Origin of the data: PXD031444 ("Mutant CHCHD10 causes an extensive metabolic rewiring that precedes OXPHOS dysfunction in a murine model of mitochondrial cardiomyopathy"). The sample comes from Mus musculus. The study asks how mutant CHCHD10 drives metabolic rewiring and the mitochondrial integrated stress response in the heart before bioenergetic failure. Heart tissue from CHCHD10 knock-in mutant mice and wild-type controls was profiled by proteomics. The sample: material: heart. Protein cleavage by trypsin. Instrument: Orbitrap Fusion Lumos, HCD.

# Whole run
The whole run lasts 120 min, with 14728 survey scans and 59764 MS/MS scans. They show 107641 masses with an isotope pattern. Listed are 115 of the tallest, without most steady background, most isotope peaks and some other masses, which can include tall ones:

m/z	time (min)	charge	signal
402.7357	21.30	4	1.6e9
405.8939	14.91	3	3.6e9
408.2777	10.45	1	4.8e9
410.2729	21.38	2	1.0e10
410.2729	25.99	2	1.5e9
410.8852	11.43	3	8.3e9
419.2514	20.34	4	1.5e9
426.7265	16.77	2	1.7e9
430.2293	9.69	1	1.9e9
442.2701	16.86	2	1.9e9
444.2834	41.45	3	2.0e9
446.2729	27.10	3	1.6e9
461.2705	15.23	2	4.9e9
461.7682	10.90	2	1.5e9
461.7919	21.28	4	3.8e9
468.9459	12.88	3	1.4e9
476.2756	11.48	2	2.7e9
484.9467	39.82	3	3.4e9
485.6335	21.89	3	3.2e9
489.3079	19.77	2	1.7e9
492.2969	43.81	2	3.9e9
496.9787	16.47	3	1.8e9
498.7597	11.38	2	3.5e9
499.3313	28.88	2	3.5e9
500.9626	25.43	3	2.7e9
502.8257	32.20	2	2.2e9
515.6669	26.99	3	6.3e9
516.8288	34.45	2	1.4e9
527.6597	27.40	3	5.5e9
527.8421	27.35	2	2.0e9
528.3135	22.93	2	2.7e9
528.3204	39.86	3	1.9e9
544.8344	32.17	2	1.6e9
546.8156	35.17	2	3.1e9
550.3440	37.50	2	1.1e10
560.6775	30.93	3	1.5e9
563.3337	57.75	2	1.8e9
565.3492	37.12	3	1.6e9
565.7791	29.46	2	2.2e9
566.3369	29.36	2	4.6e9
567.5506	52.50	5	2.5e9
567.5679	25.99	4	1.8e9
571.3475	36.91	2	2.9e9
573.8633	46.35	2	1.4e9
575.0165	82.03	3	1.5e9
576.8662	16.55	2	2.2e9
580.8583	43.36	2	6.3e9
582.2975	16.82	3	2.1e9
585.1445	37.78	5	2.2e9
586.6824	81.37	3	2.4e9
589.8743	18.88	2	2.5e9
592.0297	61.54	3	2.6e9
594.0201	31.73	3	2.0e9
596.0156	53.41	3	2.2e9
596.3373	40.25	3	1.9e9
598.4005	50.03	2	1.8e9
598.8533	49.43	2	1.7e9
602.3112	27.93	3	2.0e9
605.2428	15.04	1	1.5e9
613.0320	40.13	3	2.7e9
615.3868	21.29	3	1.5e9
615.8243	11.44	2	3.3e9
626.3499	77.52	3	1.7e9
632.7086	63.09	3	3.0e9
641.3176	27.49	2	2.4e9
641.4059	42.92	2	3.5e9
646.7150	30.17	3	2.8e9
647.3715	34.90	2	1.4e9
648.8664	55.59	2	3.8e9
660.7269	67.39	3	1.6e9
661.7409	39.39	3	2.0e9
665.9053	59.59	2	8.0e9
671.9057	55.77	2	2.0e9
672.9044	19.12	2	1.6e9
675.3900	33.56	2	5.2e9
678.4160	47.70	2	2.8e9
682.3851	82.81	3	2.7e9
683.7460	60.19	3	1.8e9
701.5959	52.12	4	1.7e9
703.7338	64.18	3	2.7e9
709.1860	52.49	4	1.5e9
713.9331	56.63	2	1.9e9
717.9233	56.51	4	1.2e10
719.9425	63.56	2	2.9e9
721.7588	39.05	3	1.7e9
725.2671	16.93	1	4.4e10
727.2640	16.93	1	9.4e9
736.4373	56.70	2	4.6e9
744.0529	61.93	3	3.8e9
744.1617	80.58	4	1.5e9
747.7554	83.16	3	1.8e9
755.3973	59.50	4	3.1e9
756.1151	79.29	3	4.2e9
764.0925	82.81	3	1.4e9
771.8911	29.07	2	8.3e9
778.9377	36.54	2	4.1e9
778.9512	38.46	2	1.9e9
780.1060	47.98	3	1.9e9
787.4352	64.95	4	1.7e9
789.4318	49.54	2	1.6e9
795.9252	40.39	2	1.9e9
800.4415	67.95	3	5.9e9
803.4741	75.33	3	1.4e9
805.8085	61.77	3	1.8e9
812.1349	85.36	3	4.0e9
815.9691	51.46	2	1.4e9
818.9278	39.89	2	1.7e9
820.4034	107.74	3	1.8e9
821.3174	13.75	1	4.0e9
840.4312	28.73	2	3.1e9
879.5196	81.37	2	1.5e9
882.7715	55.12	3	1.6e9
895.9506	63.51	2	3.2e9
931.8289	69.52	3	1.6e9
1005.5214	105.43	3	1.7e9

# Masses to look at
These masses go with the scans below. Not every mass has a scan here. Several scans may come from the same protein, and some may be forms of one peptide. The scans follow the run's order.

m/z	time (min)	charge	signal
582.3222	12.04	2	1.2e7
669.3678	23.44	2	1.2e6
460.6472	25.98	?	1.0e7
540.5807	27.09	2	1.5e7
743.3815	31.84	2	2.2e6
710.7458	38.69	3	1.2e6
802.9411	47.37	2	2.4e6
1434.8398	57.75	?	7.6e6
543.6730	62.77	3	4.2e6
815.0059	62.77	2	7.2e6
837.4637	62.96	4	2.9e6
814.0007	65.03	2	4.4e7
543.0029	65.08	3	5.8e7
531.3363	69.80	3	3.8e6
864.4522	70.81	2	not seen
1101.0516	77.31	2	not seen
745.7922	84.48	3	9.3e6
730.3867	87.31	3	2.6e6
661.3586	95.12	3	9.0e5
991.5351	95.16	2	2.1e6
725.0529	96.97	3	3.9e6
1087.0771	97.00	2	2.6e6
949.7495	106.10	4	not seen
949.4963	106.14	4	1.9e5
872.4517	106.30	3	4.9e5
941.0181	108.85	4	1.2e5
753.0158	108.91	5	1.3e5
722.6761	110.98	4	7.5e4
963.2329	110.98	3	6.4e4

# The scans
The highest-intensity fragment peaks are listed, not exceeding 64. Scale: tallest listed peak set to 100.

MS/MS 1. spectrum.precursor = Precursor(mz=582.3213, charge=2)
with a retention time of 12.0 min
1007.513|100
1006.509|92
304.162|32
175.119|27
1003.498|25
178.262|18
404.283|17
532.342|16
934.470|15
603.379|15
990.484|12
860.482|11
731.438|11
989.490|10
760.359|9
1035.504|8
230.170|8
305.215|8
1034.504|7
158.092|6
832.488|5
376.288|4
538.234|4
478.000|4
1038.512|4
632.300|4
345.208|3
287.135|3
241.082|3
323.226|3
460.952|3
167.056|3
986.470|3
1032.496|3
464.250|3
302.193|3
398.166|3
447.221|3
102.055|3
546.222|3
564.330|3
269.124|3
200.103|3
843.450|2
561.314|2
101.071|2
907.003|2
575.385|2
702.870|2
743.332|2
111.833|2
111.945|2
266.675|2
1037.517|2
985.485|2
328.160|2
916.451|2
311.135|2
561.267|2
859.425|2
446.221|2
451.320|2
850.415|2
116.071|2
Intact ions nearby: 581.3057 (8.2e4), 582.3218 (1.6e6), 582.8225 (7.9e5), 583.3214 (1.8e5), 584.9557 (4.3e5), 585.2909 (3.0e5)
Possible sequences:
* (tmtpro)-VQAQEER	0.99
Protein: Coronin-6 (Coro6, Q920M5)
Interpreted peaks:
y1 +R 175.12
y2 +E 304.16
y4 +QE 561.27
y5 +A 632.30
y6 +Q 760.36
b1 +(tmtpro)-V 404.28
b2 +Q 532.34
b3 +A 603.38
b4 +Q 731.44
b5 +E 860.48
y1-NH3 158.09
y2-NH3 287.14
y6-NH3 743.33
b5-NH3 843.45
a1 376.29
a3 575.39
a5 832.49
internal QAQ 328.16
immonium Q 101.07
immonium E 102.06
intact tag 305.22

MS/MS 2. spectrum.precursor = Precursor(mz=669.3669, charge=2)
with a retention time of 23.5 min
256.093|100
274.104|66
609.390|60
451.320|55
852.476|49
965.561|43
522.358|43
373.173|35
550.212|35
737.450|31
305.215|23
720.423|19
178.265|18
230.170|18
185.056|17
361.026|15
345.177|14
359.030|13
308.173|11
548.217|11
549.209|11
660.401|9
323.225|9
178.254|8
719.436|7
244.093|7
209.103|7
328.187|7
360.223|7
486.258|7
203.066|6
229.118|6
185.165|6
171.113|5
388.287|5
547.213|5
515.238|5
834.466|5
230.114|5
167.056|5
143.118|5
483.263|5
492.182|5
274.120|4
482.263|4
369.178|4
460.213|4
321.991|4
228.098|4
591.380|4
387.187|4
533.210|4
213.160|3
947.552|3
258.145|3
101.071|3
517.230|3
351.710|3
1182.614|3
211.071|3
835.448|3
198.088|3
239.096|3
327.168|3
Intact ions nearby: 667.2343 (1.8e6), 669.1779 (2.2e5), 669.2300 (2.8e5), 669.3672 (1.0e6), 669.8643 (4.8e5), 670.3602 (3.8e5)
Possible sequences:
* DSAVLDQSAK(tmtpro)	0.99
Protein: Rab11 family-interacting protein 5 (Rab11fip5, Q6ZQ33)
Interpreted peaks:
y1 +K(tmtpro) 451.32
y2 +A 522.36
y3 +S 609.39
y4 +Q 737.45
y5 +D 852.48
y6 +L 965.56
b2 +DS 203.07
b3 +A 274.10
b4 +V 373.17
b5 +L 486.26
y3-H2O 591.38
y4-H2O 719.44
y4-NH3 720.42
y5-H2O 834.47
y5-NH3 835.45
y6-H2O 947.55
b2-H2O 185.06
b3-H2O 256.09
a4 345.18
internal AV-CO 143.12
internal AV 171.11
internal VL-CO 185.17
internal VL 213.16
internal LD 229.12
internal DQ 244.09
internal SAV 258.15
internal VLD 328.19
immonium Q 101.07
intact tag 305.22

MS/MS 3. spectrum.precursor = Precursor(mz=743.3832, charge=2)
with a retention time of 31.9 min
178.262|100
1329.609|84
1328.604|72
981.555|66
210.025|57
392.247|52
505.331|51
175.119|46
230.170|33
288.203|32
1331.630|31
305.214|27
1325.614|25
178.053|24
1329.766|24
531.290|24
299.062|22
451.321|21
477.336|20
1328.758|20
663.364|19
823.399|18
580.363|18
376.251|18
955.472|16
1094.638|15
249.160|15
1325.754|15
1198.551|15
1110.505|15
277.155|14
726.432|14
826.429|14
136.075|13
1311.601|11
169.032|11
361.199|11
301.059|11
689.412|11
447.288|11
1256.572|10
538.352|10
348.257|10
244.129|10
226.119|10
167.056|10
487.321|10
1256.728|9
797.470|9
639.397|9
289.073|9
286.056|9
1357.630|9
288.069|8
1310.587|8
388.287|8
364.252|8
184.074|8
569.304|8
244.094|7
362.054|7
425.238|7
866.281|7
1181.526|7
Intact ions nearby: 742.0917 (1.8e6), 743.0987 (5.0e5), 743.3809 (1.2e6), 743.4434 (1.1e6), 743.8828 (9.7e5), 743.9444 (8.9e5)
Possible sequences:
* (tmtpro)-AASEYENEIR	0.99
Protein: Sarcolemmal membrane-associated protein (Slmap, Q3URD3)
Interpreted peaks:
y1 +R 175.12
y2 +I 288.20
y4 +NE 531.29
y6 +YE 823.40
y9 +ASE 1110.51
b1 +(tmtpro)-A 376.25
b2 +A 447.29
b4 +SE 663.36
b5 +Y 826.43
b6 +E 955.47
b8 +NE 1198.55
b8-NH3 1181.53
a1 348.26
immonium Y 136.08
intact tag 305.21

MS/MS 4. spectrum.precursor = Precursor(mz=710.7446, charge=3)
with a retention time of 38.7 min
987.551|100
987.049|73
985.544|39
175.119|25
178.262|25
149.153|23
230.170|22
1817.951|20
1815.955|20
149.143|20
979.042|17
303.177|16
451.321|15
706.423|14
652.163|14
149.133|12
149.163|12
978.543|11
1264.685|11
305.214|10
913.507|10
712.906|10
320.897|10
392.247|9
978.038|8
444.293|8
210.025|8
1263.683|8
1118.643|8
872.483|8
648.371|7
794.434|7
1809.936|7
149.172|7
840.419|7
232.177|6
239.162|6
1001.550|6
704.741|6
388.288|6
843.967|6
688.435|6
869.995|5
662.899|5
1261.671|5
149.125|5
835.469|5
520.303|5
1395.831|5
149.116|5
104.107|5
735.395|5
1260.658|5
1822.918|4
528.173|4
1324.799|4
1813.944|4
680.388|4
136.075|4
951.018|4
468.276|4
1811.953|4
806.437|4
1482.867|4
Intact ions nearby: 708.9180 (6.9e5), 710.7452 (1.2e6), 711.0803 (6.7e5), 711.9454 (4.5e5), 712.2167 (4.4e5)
Possible sequences:
* (tmtpro)-SQQSAGK(tmtpro)EYVGIVR	0.99
Protein: H/ACA ribonucleoprotein complex subunit DKC1 (Dkc1, Q9ESX5)
Interpreted peaks:
y1 +R 175.12
y4 +GIV 444.29
y6 +YV 706.42
y7 +E 835.47
y9 +GK(tmtpro) 1324.80
y9^2 662.90
y10 +A 1395.83
y11 +S 1482.87
y13^2 +QQ 870.00
b1 +(tmtpro)-S 392.25
b2 +Q 520.30
b3 +Q 648.37
b4 +S 735.40
b5 +A 806.44
b8^2 +GK(tmtpro)E 712.91
b9^2 +Y 794.43
b10^2 +V 843.97
b11^2 +G 872.48
b13^2 +IV 978.54
precursor-H2O^3 704.74
immonium Y 136.08
intact tag 305.21
b13^2 13C 979.04

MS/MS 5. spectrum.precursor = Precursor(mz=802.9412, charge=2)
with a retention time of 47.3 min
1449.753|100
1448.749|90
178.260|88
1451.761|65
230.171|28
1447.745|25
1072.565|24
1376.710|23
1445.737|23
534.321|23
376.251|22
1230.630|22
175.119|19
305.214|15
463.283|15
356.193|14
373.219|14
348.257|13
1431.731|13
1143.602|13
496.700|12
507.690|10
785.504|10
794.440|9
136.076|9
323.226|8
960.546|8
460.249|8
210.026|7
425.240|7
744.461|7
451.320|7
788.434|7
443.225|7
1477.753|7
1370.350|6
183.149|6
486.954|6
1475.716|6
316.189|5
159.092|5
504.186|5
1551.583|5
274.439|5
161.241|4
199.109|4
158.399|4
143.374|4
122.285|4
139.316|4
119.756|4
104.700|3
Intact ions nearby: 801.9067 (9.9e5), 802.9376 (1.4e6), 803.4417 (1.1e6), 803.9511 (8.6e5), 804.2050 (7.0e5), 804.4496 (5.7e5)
Possible sequences:
* (tmtpro)-ASAPISQWSPTR	0.99
Protein: Myc target protein 1 (Myct1, Q8R411)
Interpreted peaks:
y1 +R 175.12
y3 +PT 373.22
y4 +S 460.25
b1 +(tmtpro)-A 376.25
b2 +S 463.28
b3 +A 534.32
b5 +PI 744.46
y3-NH3 356.19
y4-NH3 443.23
a1 348.26
immonium W 159.09
intact tag 305.21

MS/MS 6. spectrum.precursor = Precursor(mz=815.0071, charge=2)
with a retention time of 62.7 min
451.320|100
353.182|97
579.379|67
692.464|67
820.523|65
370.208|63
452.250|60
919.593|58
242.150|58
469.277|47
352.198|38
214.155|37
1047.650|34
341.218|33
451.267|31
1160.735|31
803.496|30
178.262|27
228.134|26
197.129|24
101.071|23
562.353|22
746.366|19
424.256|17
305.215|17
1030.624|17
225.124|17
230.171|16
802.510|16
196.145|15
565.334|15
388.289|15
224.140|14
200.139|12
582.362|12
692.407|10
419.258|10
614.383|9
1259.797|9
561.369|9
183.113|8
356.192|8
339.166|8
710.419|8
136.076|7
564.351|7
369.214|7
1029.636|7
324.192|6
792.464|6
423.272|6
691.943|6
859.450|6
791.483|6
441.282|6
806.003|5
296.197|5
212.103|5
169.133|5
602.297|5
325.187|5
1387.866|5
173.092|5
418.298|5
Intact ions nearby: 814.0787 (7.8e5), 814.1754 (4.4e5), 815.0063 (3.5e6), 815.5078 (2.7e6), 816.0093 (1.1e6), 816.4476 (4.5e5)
Possible sequences:
* QIQVLQVQLQK(tmtpro)	0.99
Protein: Sarcolemmal membrane-associated protein (Slmap, Q3URD3)
Interpreted peaks:
y1 +K(tmtpro) 451.32
y2 +Q 579.38
y3 +L 692.46
y4 +Q 820.52
y5 +V 919.59
y6 +Q 1047.65
y7 +L 1160.74
y8 +V 1259.80
y9 +Q 1387.87
b2 +QI 242.15
b3 +Q 370.21
b4 +V 469.28
b5 +L 582.36
b6 +Q 710.42
y2-H2O 561.37
y2-NH3 562.35
y4-H2O 802.51
y4-NH3 803.50
y6-NH3 1030.62
b2-H2O 224.14
b2-NH3 225.12
b3-H2O 352.20
b3-NH3 353.18
b4-H2O 451.27
b4-NH3 452.25
b5-H2O 564.35
b5-NH3 565.33
b6-H2O 692.41
b7-H2O 791.48
b7-NH3 792.46
a1 101.07
a2 214.16
a4 441.28
precursor-H2O^2 806.00
internal QV-CO 200.14
internal QV 228.13
internal IQV 341.22
internal QVQ 356.19
intact tag 305.22

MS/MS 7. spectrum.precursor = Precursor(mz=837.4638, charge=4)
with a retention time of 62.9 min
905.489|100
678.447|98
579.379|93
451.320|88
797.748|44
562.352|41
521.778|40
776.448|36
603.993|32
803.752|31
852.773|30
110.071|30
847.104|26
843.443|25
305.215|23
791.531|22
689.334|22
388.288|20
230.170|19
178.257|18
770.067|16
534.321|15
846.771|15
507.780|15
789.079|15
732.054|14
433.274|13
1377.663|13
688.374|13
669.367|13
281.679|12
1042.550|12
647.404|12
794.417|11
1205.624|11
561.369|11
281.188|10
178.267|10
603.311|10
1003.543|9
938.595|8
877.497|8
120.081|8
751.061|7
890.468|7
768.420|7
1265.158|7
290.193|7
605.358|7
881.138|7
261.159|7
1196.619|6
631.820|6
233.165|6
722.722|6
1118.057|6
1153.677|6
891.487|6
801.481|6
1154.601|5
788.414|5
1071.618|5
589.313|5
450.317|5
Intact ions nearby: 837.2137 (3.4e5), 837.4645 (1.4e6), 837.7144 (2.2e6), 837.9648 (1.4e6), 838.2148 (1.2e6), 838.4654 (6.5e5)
Possible sequences:
* (tmtpro)-QTLEEHYGDK(tmtpro)PVGMGGTFIVQK(tmtpro)	0.99
Protein: Ester hydrolase C11orf54 homolog (Q91V76)
Interpreted peaks:
y1 +K(tmtpro) 451.32
y2 +Q 579.38
y2^2 290.19
y3 +V 678.45
y4 +I 791.53
y5 +F 938.60
y15^2 1071.62
b1 +(tmtpro)-Q 433.27
b2 +T 534.32
b3 +L 647.40
b4 +E 776.45
b5 +E 905.49
b6 +H 1042.55
b6^2 521.78
b7 +Y 1205.62
b7^2 603.31
b8^2 +G 631.82
b9 +D 1377.66
b9^2 689.33
b10^3 +K(tmtpro) 603.99
b12^2 +PV 1003.54
b12^3 669.37
b13^3 +G 688.37
b14^3 +M 732.05
b15^3 +G 751.06
b16^2 +G 1154.60
b16^3 770.07
b17^3 +T 803.75
b18^3 +F 852.77
b19^3 +I 890.47
y2-H2O 561.37
y2-NH3 562.35
y2-NH3^2 281.68
b17-NH3^2 1196.62
a5 877.50
internal FI-CO 233.17
internal FI 261.16
internal GDK(tmtpro) 605.36
internal YGDK(tmtpro) 768.42
immonium H 110.07
immonium F 120.08
intact tag 305.22

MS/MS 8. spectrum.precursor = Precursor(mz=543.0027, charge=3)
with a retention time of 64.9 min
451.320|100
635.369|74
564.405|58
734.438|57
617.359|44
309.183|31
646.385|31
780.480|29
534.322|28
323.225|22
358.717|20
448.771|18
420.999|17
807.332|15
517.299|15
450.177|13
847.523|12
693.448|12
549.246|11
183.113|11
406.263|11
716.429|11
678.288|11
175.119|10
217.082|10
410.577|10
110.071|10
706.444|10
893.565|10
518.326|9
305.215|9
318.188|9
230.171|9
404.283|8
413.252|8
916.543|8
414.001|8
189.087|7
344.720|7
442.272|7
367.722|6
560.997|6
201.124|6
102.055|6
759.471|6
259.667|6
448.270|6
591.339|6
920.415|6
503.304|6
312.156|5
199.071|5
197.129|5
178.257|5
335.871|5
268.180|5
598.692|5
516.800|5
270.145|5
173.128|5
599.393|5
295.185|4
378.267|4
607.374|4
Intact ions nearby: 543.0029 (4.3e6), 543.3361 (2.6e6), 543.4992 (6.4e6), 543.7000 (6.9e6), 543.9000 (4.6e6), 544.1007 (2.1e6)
Possible sequences:
* (tmtpro)-TQTVLSELK(tmtpro)	0.99
Protein: Sarcolemmal membrane-associated protein (Slmap, Q3URD3)
Interpreted peaks:
y1 +K(tmtpro) 451.32
y2 +L 564.41
y3 +E 693.45
y4 +S 780.48
y5 +L 893.57
b1 +(tmtpro)-T 406.26
b2 +Q 534.32
b3 +T 635.37
b4 +V 734.44
b5 +L 847.52
b2-NH3 517.30
b3-H2O 617.36
b4-H2O 716.43
b6-H2O 916.54
a1 378.27
a3 607.37
a4 706.44
internal TV-CO 173.13
internal TV-H2O 183.11
internal SE-CO 189.09
internal SE-H2O 199.07
internal TV 201.12
internal SE 217.08
immonium E 102.06
intact tag 305.22

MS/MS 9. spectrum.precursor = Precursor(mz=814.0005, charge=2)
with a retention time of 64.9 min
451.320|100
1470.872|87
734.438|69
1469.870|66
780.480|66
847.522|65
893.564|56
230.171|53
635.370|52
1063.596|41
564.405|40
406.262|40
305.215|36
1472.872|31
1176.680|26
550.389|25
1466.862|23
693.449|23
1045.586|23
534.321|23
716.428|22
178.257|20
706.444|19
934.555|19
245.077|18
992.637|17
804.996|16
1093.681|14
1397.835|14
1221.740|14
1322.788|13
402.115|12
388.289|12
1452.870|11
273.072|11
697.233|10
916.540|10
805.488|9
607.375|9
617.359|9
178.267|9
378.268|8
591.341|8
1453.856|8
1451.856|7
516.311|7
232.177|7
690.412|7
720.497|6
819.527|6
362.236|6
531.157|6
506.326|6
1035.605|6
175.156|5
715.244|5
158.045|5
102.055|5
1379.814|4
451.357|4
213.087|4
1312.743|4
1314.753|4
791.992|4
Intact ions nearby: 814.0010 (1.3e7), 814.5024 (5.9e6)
Same neutral mass as scan 8, in a different charge state and at about the same time. Shared peaks include scan 8's b3, b4, b5, y1, y2, y3, y4 and y5.
Possible sequences:
* (tmtpro)-TQTVLSELK(tmtpro)	0.99
Protein: Sarcolemmal membrane-associated protein (Slmap, Q3URD3)
Interpreted peaks:
y1 +K(tmtpro) 451.32
y2 +L 564.41
y3 +E 693.45
y4 +S 780.48
y5 +L 893.56
y6 +V 992.64
y7 +T 1093.68
y8 +Q 1221.74
b1 +(tmtpro)-T 406.26
b2 +Q 534.32
b3 +T 635.37
b4 +V 734.44
b5 +L 847.52
b6 +S 934.56
b7 +E 1063.60
b8 +L 1176.68
b2-H2O 516.31
b3-H2O 617.36
b4-H2O 716.43
b6-H2O 916.54
b7-H2O 1045.59
a1 378.27
a2 506.33
a3 607.38
a4 706.44
a5 819.53
a7 1035.61
precursor-H2O^2 805.00
precursor-NH3^2 805.49
immonium E 102.06
intact tag 305.22

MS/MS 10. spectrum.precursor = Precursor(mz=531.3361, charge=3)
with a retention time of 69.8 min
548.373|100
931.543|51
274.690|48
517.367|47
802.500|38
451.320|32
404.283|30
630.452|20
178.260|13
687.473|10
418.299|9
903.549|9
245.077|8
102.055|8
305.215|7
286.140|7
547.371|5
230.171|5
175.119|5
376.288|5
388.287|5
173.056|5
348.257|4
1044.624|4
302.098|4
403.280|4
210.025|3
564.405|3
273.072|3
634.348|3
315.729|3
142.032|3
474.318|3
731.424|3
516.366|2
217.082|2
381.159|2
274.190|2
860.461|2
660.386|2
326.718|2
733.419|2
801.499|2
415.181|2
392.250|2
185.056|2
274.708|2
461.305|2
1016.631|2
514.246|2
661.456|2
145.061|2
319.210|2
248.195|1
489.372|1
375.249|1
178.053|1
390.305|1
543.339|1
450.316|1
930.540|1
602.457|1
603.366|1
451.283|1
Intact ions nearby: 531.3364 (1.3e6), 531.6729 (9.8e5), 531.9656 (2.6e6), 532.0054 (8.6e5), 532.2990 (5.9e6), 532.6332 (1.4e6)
Possible sequences:
* (tmtpro)-VILGDELPK(tmtpro)	0.99
Protein: Proteasome subunit beta (Psmb9, A0A0R4J256)
Interpreted peaks:
y1 +K(tmtpro) 451.32
y2 +P 548.37
y2^2 274.69
y3 +L 661.46
b1 +(tmtpro)-V 404.28
b2 +I 517.37
b3 +L 630.45
b4 +G 687.47
b5 +D 802.50
b6 +E 931.54
b7 +L 1044.62
a1 376.29
a2 489.37
a3 602.46
a6 903.55
a7 1016.63
internal GD-CO 145.06
internal GD 173.06
internal DE-CO 217.08
internal DE 245.08
internal LGD 286.14
internal GDE 302.10
internal LGDE 415.18
immonium E 102.06
intact tag 305.22
Probable co-eluting peptide: (tmtpro)-AVC(cam)VEAGMIALR, charge 3, m/z 531.96; its peaks: y1 175.12, y5 603.37, y6 660.39, y7 731.42, y8 860.46

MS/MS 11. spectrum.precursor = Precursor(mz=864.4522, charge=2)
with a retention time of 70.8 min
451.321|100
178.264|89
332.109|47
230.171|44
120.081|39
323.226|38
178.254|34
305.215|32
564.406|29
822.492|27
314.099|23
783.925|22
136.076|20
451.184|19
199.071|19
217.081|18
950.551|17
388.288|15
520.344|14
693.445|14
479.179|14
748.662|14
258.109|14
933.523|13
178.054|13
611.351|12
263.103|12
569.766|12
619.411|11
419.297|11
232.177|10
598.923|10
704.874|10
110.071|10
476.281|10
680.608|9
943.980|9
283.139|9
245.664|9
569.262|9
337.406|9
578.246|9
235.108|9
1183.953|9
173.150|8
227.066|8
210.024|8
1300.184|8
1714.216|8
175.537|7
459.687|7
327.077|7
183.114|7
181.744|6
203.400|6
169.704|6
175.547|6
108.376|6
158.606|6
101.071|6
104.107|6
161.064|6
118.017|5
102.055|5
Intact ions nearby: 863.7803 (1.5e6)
Possible sequences:
* DTDFVSLQEELK(tmtpro)	0.99
Protein: Sarcolemmal membrane-associated protein (Slmap, Q3URD3)
Interpreted peaks:
y1 +K(tmtpro) 451.32
y2 +L 564.41
y3 +E 693.45
y4 +E 822.49
y5 +Q 950.55
b2 +DT 217.08
b3 +D 332.11
b4 +F 479.18
b5 +V 578.25
y5-NH3 933.52
b2-H2O 199.07
b3-H2O 314.10
a4 451.18
immonium Q 101.07
immonium E 102.06
immonium F 120.08
intact tag 305.22

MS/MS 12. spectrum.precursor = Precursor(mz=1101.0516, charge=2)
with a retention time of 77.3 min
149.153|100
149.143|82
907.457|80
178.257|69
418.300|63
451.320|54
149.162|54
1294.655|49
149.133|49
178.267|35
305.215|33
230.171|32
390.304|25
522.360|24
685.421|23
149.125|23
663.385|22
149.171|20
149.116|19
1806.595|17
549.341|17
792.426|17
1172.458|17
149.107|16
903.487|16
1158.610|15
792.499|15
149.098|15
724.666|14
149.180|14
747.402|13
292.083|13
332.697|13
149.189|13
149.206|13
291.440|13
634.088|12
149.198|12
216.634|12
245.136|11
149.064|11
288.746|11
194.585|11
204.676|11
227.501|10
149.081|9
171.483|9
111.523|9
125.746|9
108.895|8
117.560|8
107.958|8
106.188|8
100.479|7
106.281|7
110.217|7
Possible sequences:
* (tmtpro)-LMNEDPMYSMYAK(tmtpro)	0.99
Protein: Signal transducing adapter molecule 1 (Stam, P70297)
Interpreted peaks:
y1 +K(tmtpro) 451.32
y2 +A 522.36
y3 +Y 685.42
y5 +SM 903.49
y8 +PMY 1294.66
b1 +(tmtpro)-L 418.30
b2 +M 549.34
b3 +N 663.39
b4 +E 792.43
b5 +D 907.46
a1 390.30
intact tag 305.22

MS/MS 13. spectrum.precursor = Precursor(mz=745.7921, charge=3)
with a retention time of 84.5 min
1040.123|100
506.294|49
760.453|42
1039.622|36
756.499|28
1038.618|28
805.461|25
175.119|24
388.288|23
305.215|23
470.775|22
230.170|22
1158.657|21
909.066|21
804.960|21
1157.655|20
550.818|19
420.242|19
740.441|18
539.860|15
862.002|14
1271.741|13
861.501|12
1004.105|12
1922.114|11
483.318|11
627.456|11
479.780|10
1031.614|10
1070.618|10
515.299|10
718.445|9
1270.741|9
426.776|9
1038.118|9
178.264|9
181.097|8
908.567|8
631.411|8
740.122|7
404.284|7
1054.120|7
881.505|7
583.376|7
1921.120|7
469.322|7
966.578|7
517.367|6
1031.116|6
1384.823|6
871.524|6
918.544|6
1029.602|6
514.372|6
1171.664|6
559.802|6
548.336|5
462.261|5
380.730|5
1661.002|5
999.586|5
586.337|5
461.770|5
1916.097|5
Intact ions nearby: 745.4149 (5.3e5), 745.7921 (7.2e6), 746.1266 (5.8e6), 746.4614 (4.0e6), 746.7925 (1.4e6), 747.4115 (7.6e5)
Possible sequences:
* (tmtpro)-DK(tmtpro)LLSAQDEILLLR	0.99
Protein: Sarcolemmal membrane-associated protein (Slmap, Q3URD3)
Interpreted peaks:
y1 +R 175.12
y4 +LLL 514.37
y5 +I 627.46
y6 +E 756.50
y7 +D 871.52
y8 +Q 999.59
y9 +A 1070.62
y10 +S 1157.66
y11 +L 1270.74
y13^2 +K(tmtpro)L 908.57
b1 +(tmtpro)-D 420.24
b2^2 +K(tmtpro) 426.78
b3^2 +L 483.32
b4^2 +L 539.86
b5^2 +S 583.38
b8^2 +AQD 740.44
b9^2 +E 804.96
b10^2 +I 861.50
precursor-NH3^3 740.12
intact tag 305.22
b9^2 13C 805.46
b10^2 13C 862.00
y10 13C 1158.66
y11 13C 1271.74

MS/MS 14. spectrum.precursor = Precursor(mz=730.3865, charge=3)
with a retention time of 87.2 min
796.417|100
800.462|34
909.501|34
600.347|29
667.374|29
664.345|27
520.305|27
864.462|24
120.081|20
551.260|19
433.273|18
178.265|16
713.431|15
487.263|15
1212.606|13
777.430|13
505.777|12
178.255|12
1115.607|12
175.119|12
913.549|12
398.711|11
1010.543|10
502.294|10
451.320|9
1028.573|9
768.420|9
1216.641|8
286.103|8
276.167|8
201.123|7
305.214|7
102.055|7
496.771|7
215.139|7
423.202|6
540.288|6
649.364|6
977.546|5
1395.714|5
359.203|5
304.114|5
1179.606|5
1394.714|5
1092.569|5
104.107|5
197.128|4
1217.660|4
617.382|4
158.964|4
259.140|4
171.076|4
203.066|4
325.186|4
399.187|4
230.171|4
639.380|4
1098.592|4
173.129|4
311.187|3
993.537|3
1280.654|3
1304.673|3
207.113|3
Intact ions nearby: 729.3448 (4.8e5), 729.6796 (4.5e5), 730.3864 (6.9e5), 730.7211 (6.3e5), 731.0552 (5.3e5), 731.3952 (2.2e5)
Possible sequences:
* (tmtpro)-QSFELTSDLSILQM(ox)TR	0.99
Protein: Sarcolemmal membrane-associated protein (Slmap, Q3URD3)
Interpreted peaks:
y1 +R 175.12
y2 +T 276.17
y3 +M(ox) 423.20
y4 +Q 551.26
y5 +L 664.35
y6 +I 777.43
y7 +S 864.46
y8 +L 977.55
y9 +D 1092.57
y10 +S 1179.61
y11 +T 1280.65
b1 +(tmtpro)-Q 433.27
b2 +S 520.31
b3 +F 667.37
b4 +E 796.42
b5 +L 909.50
b6 +T 1010.54
b8 +SD 1212.61
y2-NH3 259.14
y3-CH4SO 359.20
y4-CH4SO 487.26
y5-CH4SO 600.35
y6-CH4SO 713.43
y7-CH4SO 800.46
y8-CH4SO 913.55
y9-CH4SO 1028.57
y10-CH4SO 1115.61
b2-H2O 502.29
b3-H2O 649.36
b10-H2O 1394.71
a3 639.38
a4 768.42
internal LS-CO 173.13
internal LT-H2O 197.13
internal LS 201.12
internal SD 203.07
internal LT 215.14
internal TSD-H2O 286.10
internal TSD 304.11
immonium E 102.06
immonium F 120.08
intact tag 305.21
b10-H2O 13C 1395.71

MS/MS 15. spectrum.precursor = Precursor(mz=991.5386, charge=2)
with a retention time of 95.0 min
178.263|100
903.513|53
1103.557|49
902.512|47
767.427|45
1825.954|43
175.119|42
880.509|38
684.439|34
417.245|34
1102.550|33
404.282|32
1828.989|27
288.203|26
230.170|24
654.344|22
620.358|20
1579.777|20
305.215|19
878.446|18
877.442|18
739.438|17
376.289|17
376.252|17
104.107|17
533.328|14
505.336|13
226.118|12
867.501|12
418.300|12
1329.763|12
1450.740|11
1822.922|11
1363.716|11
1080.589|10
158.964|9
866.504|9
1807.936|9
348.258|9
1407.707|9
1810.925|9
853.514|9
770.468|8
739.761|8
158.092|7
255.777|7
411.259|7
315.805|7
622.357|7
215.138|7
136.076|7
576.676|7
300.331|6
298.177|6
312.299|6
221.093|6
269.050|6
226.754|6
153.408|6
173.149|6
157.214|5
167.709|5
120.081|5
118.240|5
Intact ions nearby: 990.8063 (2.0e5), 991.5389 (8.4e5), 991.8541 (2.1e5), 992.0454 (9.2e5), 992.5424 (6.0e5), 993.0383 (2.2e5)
Possible sequences:
* (tmtpro)-VESFLPQPFTDEIR	0.90
Protein: N-acylethanolamine-hydrolyzing acid amidase (Naaa, Q9D7V9)
Interpreted peaks:
y1 +R 175.12
y2 +I 288.20
y3 +E 417.25
y7 877.44
y9 +PQ 1102.55
b1 +(tmtpro)-V 404.28
b2 +E 533.33
b3 +S 620.36
b4 +F 767.43
b5 +L 880.51
b13 1807.94
y1-NH3 158.09
a1 376.29
a2 505.34
immonium F 120.08
intact tag 305.22
y7 13C 878.45

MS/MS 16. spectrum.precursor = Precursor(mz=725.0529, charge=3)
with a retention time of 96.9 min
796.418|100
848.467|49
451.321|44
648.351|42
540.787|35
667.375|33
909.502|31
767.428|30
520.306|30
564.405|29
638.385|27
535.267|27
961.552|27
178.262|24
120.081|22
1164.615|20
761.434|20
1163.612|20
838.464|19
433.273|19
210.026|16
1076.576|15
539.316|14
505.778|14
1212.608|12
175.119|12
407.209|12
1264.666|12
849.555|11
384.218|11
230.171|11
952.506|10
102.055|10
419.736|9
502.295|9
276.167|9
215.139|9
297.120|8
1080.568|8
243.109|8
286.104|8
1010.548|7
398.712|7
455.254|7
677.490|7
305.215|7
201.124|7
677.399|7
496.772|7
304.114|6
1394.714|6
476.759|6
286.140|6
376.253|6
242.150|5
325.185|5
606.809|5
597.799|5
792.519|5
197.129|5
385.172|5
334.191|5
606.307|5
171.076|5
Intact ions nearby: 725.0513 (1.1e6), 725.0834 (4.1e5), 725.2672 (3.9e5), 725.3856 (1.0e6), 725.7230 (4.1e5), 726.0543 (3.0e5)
Compared with scan 14, this peptide measures about 16.00 Da lighter. The peaks in common include that scan's b2, b3, b4, b5, b6, b8, y1 and y2. Moved by the same mass: that scan's y3 to 407.21, y4 to 535.27, y5 to 648.35, y6 to 761.43, y7 to 848.47.
Possible sequences:
* (tmtpro)-QSFELTSDLSILQMTR	0.99
Protein: Sarcolemmal membrane-associated protein (Slmap, Q3URD3)
Interpreted peaks:
y1 +R 175.12
y2 +T 276.17
y3 +M 407.21
y4 +Q 535.27
y5 +L 648.35
y6 +I 761.43
y7 +S 848.47
y8 +L 961.55
y9 +D 1076.58
y10 +S 1163.61
y11 +T 1264.67
b1 +(tmtpro)-Q 433.27
b2 +S 520.31
b3 +F 667.38
b4 +E 796.42
b5 +L 909.50
b6 +T 1010.55
b8 +SD 1212.61
b2-H2O 502.30
b10-H2O 1394.71
internal LT-H2O 197.13
internal LS 201.12
internal LT 215.14
internal LQ 242.15
internal TSD-H2O 286.10
internal TSD 304.11
immonium E 102.06
immonium F 120.08
intact tag 305.22
y10 13C 1164.62
Probable co-eluting peptide: (tmtpro)-AYVEANQMLGDLIK(tmtpro), charge 3, m/z 725.08; its peaks: y1 451.32, b2 539.32, y2 564.41, b3 638.39, y3 677.49, b4 767.43, y4 792.52, b5 838.46, b6 952.51, b7 1080.57

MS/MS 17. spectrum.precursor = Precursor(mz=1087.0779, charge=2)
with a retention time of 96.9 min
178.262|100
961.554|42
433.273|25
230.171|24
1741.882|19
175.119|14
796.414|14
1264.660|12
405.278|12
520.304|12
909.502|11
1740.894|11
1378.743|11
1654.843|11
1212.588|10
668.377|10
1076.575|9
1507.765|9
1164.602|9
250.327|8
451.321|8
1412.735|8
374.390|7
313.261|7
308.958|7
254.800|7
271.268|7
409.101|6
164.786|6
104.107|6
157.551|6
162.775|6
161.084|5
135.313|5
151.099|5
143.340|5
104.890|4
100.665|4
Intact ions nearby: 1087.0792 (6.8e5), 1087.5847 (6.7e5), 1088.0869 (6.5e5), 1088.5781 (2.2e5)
Same neutral mass as scan 16, at another charge and at about the same time. Shared peaks include that scan's b1, b2, b4, b5, y1, y8, y9 and y11.
Possible sequences:
* (tmtpro)-QSFELTSDLSILQMTR	0.99
Protein: Sarcolemmal membrane-associated protein (Slmap, Q3URD3)
Interpreted peaks:
y1 +R 175.12
y8 961.55
y9 +D 1076.58
y11 +TS 1264.66
y15 1740.89
b1 +(tmtpro)-Q 433.27
b2 +S 520.30
b4 +FE 796.41
b5 +L 909.50
b10 1412.74
a1 405.28
y15 13C 1741.88

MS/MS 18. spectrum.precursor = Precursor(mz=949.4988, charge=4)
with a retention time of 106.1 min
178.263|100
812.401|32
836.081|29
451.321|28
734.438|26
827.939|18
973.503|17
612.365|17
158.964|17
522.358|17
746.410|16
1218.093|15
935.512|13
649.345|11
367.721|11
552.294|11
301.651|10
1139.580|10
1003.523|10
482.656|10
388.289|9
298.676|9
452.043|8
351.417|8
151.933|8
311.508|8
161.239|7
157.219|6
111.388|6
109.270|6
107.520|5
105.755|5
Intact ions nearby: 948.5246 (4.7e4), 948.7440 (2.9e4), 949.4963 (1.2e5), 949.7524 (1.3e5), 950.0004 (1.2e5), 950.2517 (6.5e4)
Possible sequences:
* (tmtpro)-ELEK(tmtpro)DMHYYQSC(cam)LEAILQNSPDAK(tmtpro)	0.90
Protein: Ras-related GTP-binding protein A (Rraga, Q80X95)
Interpreted peaks:
y1 +K(tmtpro) 451.32
y2 +A 522.36
y4 +PD 734.44
y4^2 367.72
y6 +NS 935.51
b5^2 612.37
b7^2 +MH 746.41
b8^2 +Y 827.94
b8^3 552.29
b10^2 +YQ 973.50
b10^3 649.35
b14^2 1218.09
b14^3 812.40
b15^3 +A 836.08

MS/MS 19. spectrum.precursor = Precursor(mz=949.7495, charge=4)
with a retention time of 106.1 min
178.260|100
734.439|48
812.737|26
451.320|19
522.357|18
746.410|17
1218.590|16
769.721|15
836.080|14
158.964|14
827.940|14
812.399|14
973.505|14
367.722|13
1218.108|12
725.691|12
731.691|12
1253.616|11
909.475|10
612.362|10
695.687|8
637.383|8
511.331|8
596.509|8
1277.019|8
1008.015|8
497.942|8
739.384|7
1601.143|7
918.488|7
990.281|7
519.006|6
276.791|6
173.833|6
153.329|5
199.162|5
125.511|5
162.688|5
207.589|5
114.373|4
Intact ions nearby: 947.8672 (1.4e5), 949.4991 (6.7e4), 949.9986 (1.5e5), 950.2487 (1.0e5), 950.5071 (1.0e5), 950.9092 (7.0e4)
Possible sequences:
* (tmtpro)-ELEK(tmtpro)DMHYYQSC(cam)LEAILQNSPDAK(tmtpro) isolated at M+1	0.98
Protein: Ras-related GTP-binding protein A (Rraga, Q80X95)
Interpreted peaks:
y1 +K(tmtpro) 451.32
y2 +A 522.36
y3 +D 637.38
y4 +P 734.44
y4^2 367.72
b5^2 612.36
b7^2 +MH 746.41
b7^3 497.94
b8^2 +Y 827.94
b9^2 +Y 909.48
b10^2 +Q 973.51
b12^3 +SC(cam) 731.69
b14^2 +LE 1218.11
b14^3 812.40
b15^2 +A 1253.62
b15^3 836.08
y6-NH3 918.49
b11-H2O^2 1008.02
b14^3 13C 812.74

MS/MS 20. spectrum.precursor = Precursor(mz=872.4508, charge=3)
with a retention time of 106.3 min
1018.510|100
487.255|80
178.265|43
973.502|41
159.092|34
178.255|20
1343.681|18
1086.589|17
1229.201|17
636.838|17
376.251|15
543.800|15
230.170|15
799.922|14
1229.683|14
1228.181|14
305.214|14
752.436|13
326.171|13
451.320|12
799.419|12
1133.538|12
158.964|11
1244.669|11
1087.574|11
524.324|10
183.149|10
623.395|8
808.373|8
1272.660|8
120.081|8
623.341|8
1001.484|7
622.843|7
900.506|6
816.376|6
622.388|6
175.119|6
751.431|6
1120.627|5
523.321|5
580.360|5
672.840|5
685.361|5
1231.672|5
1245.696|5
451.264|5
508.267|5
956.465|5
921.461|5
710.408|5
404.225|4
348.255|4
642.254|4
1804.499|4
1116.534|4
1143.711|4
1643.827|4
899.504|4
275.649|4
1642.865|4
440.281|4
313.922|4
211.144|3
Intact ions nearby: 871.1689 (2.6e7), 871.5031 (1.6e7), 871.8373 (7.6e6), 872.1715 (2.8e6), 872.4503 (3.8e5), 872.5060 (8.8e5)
Possible sequences:
* (tmtpro)-DRGGPADIWPLDPLNGEWFR	0.99
Protein: N-acylethanolamine-hydrolyzing acid amidase (Naaa, Q9D7V9)
Interpreted peaks:
y1 +R 175.12
y3 +WF 508.27
y6 +NGE 808.37
y7 +L 921.46
y8 +P 1018.51
y9 +D 1133.54
y11 +PL 1343.68
b7 973.50
b7^2 487.26
b8 +I 1086.59
b8^2 543.80
b9 +W 1272.66
b9^2 636.84
b10^2 +P 685.36
b12^2 +LD 799.42
y8-NH3 1001.48
a9 1244.67
internal PL-CO 183.15
internal PL 211.14
internal PLD 326.17
immonium F 120.08
immonium W 159.09
intact tag 305.21
b12^2 13C 799.92

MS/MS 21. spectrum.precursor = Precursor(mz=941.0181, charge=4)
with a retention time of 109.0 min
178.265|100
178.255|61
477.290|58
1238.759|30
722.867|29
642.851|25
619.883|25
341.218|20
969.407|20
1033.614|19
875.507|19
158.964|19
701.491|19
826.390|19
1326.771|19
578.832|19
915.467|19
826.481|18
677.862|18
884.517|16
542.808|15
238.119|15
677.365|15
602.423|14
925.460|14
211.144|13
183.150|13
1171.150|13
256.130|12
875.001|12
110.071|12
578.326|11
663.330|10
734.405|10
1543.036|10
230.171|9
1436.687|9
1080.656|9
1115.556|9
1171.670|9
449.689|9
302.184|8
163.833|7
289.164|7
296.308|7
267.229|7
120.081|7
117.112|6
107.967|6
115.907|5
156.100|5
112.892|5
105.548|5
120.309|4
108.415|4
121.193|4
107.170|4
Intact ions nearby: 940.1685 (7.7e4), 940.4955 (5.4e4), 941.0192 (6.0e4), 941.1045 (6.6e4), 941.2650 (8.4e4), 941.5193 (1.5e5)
Possible sequences:
* (tmtpro)-LALVHDMAEC(cam)IVGDIAPADNIPK(tmtpro)EEK(tmtpro)	0.90
Protein: 5'-deoxynucleotidase HDDC2 (Hddc2, Q3SXD3)
Interpreted peaks:
y5 1238.76
y5^2 619.88
y9^2 826.48
y10^2 +P 875.00
b3 +(tmtpro)-LAL 602.42
b4 +V 701.49
b6^2 +HD 477.29
b7^2 +M 542.81
b8^2 +A 578.33
b9^2 +E 642.85
b10^2 +C(cam) 722.87
immonium H 110.07
y10^2 13C 875.51

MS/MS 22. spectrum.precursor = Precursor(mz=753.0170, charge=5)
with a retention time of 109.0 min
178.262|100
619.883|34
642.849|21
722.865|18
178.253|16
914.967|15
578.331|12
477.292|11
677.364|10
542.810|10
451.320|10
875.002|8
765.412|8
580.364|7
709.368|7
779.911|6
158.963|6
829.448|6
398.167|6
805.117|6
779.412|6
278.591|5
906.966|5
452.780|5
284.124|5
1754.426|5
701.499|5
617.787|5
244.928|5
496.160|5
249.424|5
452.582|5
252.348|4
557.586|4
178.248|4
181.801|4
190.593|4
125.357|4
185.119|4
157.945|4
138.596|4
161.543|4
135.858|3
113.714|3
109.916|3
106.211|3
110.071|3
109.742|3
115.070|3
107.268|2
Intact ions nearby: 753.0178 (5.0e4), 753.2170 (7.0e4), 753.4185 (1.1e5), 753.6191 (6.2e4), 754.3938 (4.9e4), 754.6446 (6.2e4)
Same neutral mass as scan 21, at another charge and at about the same time. Recurring here: scan 21's b6^2, b7^2, b8^2, b9^2, b10^2, y5^2 and y10^2.
Possible sequences:
* (tmtpro)-LALVHDMAEC(cam)IVGDIAPADNIPK(tmtpro)EEK(tmtpro)	0.90
Protein: 5'-deoxynucleotidase HDDC2 (Hddc2, Q3SXD3)
Interpreted peaks:
y1 +K(tmtpro) 451.32
y2 +E 580.36
y5^2 +PK(tmtpro)E 619.88
y10^2 875.00
b6^2 477.29
b7^2 +M 542.81
b8^2 +A 578.33
b9^2 +E 642.85
b10^2 +C(cam) 722.87
b11^2 +I 779.41
b14^2 +VGD 914.97
internal PAD 284.12
internal PADN 398.17
immonium H 110.07
b11^2 13C 779.91

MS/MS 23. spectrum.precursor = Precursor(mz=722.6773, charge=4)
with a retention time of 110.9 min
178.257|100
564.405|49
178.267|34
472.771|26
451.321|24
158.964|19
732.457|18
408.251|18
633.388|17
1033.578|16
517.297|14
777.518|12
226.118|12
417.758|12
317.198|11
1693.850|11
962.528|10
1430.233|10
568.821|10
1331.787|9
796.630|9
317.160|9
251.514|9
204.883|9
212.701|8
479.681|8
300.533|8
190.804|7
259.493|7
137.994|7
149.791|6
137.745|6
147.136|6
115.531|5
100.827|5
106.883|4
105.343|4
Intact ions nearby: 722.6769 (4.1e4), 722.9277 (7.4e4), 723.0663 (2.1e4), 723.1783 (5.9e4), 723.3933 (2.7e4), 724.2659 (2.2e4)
Possible sequences:
* (tmtpro)-NTLVTEAVQAPQLAAEAVNVIK(tmtpro)	0.90
Protein: H/ACA ribonucleoprotein complex subunit DKC1 (Dkc1, Q9ESX5)
Interpreted peaks:
y1 +K(tmtpro) 451.32
y2 +I 564.41
y4 +NV 777.52
b3 +(tmtpro)-NTL 633.39
b4 +V 732.46
b7 +TEA 1033.58

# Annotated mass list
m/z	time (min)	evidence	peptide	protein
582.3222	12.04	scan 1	(tmtpro)-VQAQEER	Coro6
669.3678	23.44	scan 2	DSAVLDQSAK(tmtpro)	Rab11fip5
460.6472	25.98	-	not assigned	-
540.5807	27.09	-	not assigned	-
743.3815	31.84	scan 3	(tmtpro)-AASEYENEIR	Slmap
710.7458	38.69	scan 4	(tmtpro)-SQQSAGK(tmtpro)EYVGIVR	Dkc1
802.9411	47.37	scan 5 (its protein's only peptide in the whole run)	(tmtpro)-ASAPISQWSPTR	Myct1 (rests on one peptide)
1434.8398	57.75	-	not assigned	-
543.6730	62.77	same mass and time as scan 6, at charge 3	QIQVLQVQLQK(tmtpro)	Slmap
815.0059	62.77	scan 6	QIQVLQVQLQK(tmtpro)	Slmap
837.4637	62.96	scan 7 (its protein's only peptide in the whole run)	(tmtpro)-QTLEEHYGDK(tmtpro)PVGMGGTFIVQK(tmtpro)	Ester hydrolase C11orf54 homolog (Q91V76) (rests on one peptide)
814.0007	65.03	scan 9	(tmtpro)-TQTVLSELK(tmtpro)	Slmap
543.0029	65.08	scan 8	(tmtpro)-TQTVLSELK(tmtpro)	Slmap
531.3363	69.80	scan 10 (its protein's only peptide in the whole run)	(tmtpro)-VILGDELPK(tmtpro)	Psmb9 (rests on one peptide)
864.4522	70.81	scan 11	DTDFVSLQEELK(tmtpro)	Slmap
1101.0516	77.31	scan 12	(tmtpro)-LMNEDPMYSMYAK(tmtpro)	Stam
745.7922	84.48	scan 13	(tmtpro)-DK(tmtpro)LLSAQDEILLLR	Slmap
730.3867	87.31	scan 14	(tmtpro)-QSFELTSDLSILQM(ox)TR	Slmap
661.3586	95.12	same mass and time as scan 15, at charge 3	(tmtpro)-VESFLPQPFTDEIR	Naaa
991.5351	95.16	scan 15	(tmtpro)-VESFLPQPFTDEIR	Naaa
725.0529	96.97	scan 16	(tmtpro)-QSFELTSDLSILQMTR	Slmap
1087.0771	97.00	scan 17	(tmtpro)-QSFELTSDLSILQMTR	Slmap
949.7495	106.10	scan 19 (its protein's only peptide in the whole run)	(tmtpro)-ELEK(tmtpro)DMHYYQSC(cam)LEAILQNSPDAK(tmtpro) isolated at M+1	Rraga (rests on one peptide)
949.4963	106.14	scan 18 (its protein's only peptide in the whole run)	(tmtpro)-ELEK(tmtpro)DMHYYQSC(cam)LEAILQNSPDAK(tmtpro)	Rraga (rests on one peptide)
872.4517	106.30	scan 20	(tmtpro)-DRGGPADIWPLDPLNGEWFR	Naaa
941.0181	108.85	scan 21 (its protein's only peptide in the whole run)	(tmtpro)-LALVHDMAEC(cam)IVGDIAPADNIPK(tmtpro)EEK(tmtpro)	Hddc2 (rests on one peptide)
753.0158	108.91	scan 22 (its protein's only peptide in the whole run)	(tmtpro)-LALVHDMAEC(cam)IVGDIAPADNIPK(tmtpro)EEK(tmtpro)	Hddc2 (rests on one peptide)
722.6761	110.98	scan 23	(tmtpro)-NTLVTEAVQAPQLAAEAVNVIK(tmtpro)	Dkc1
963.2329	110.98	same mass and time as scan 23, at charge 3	(tmtpro)-NTLVTEAVQAPQLAAEAVNVIK(tmtpro)	Dkc1

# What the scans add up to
- Scans 3, 6, 8, 9, 11, 13, 14, 16 and 17: 6 peptides of Sarcolemmal membrane-associated protein (Slmap, Q3URD3). These scans cover residues 561-571, 592-605, 616-627, 639-648, 717-732 and 774-782 of its 845 residues.
- Scans 4 and 23: 2 peptides of H/ACA ribonucleoprotein complex subunit DKC1 (Dkc1, Q9ESX5). These scans cover residues 145-158 and 425-446 of its 509 residues.
- Scans 15 and 20: 2 peptides of N-acylethanolamine-hydrolyzing acid amidase (Naaa, Q9D7V9). These scans cover residues 92-105 and 269-288 of its 362 residues.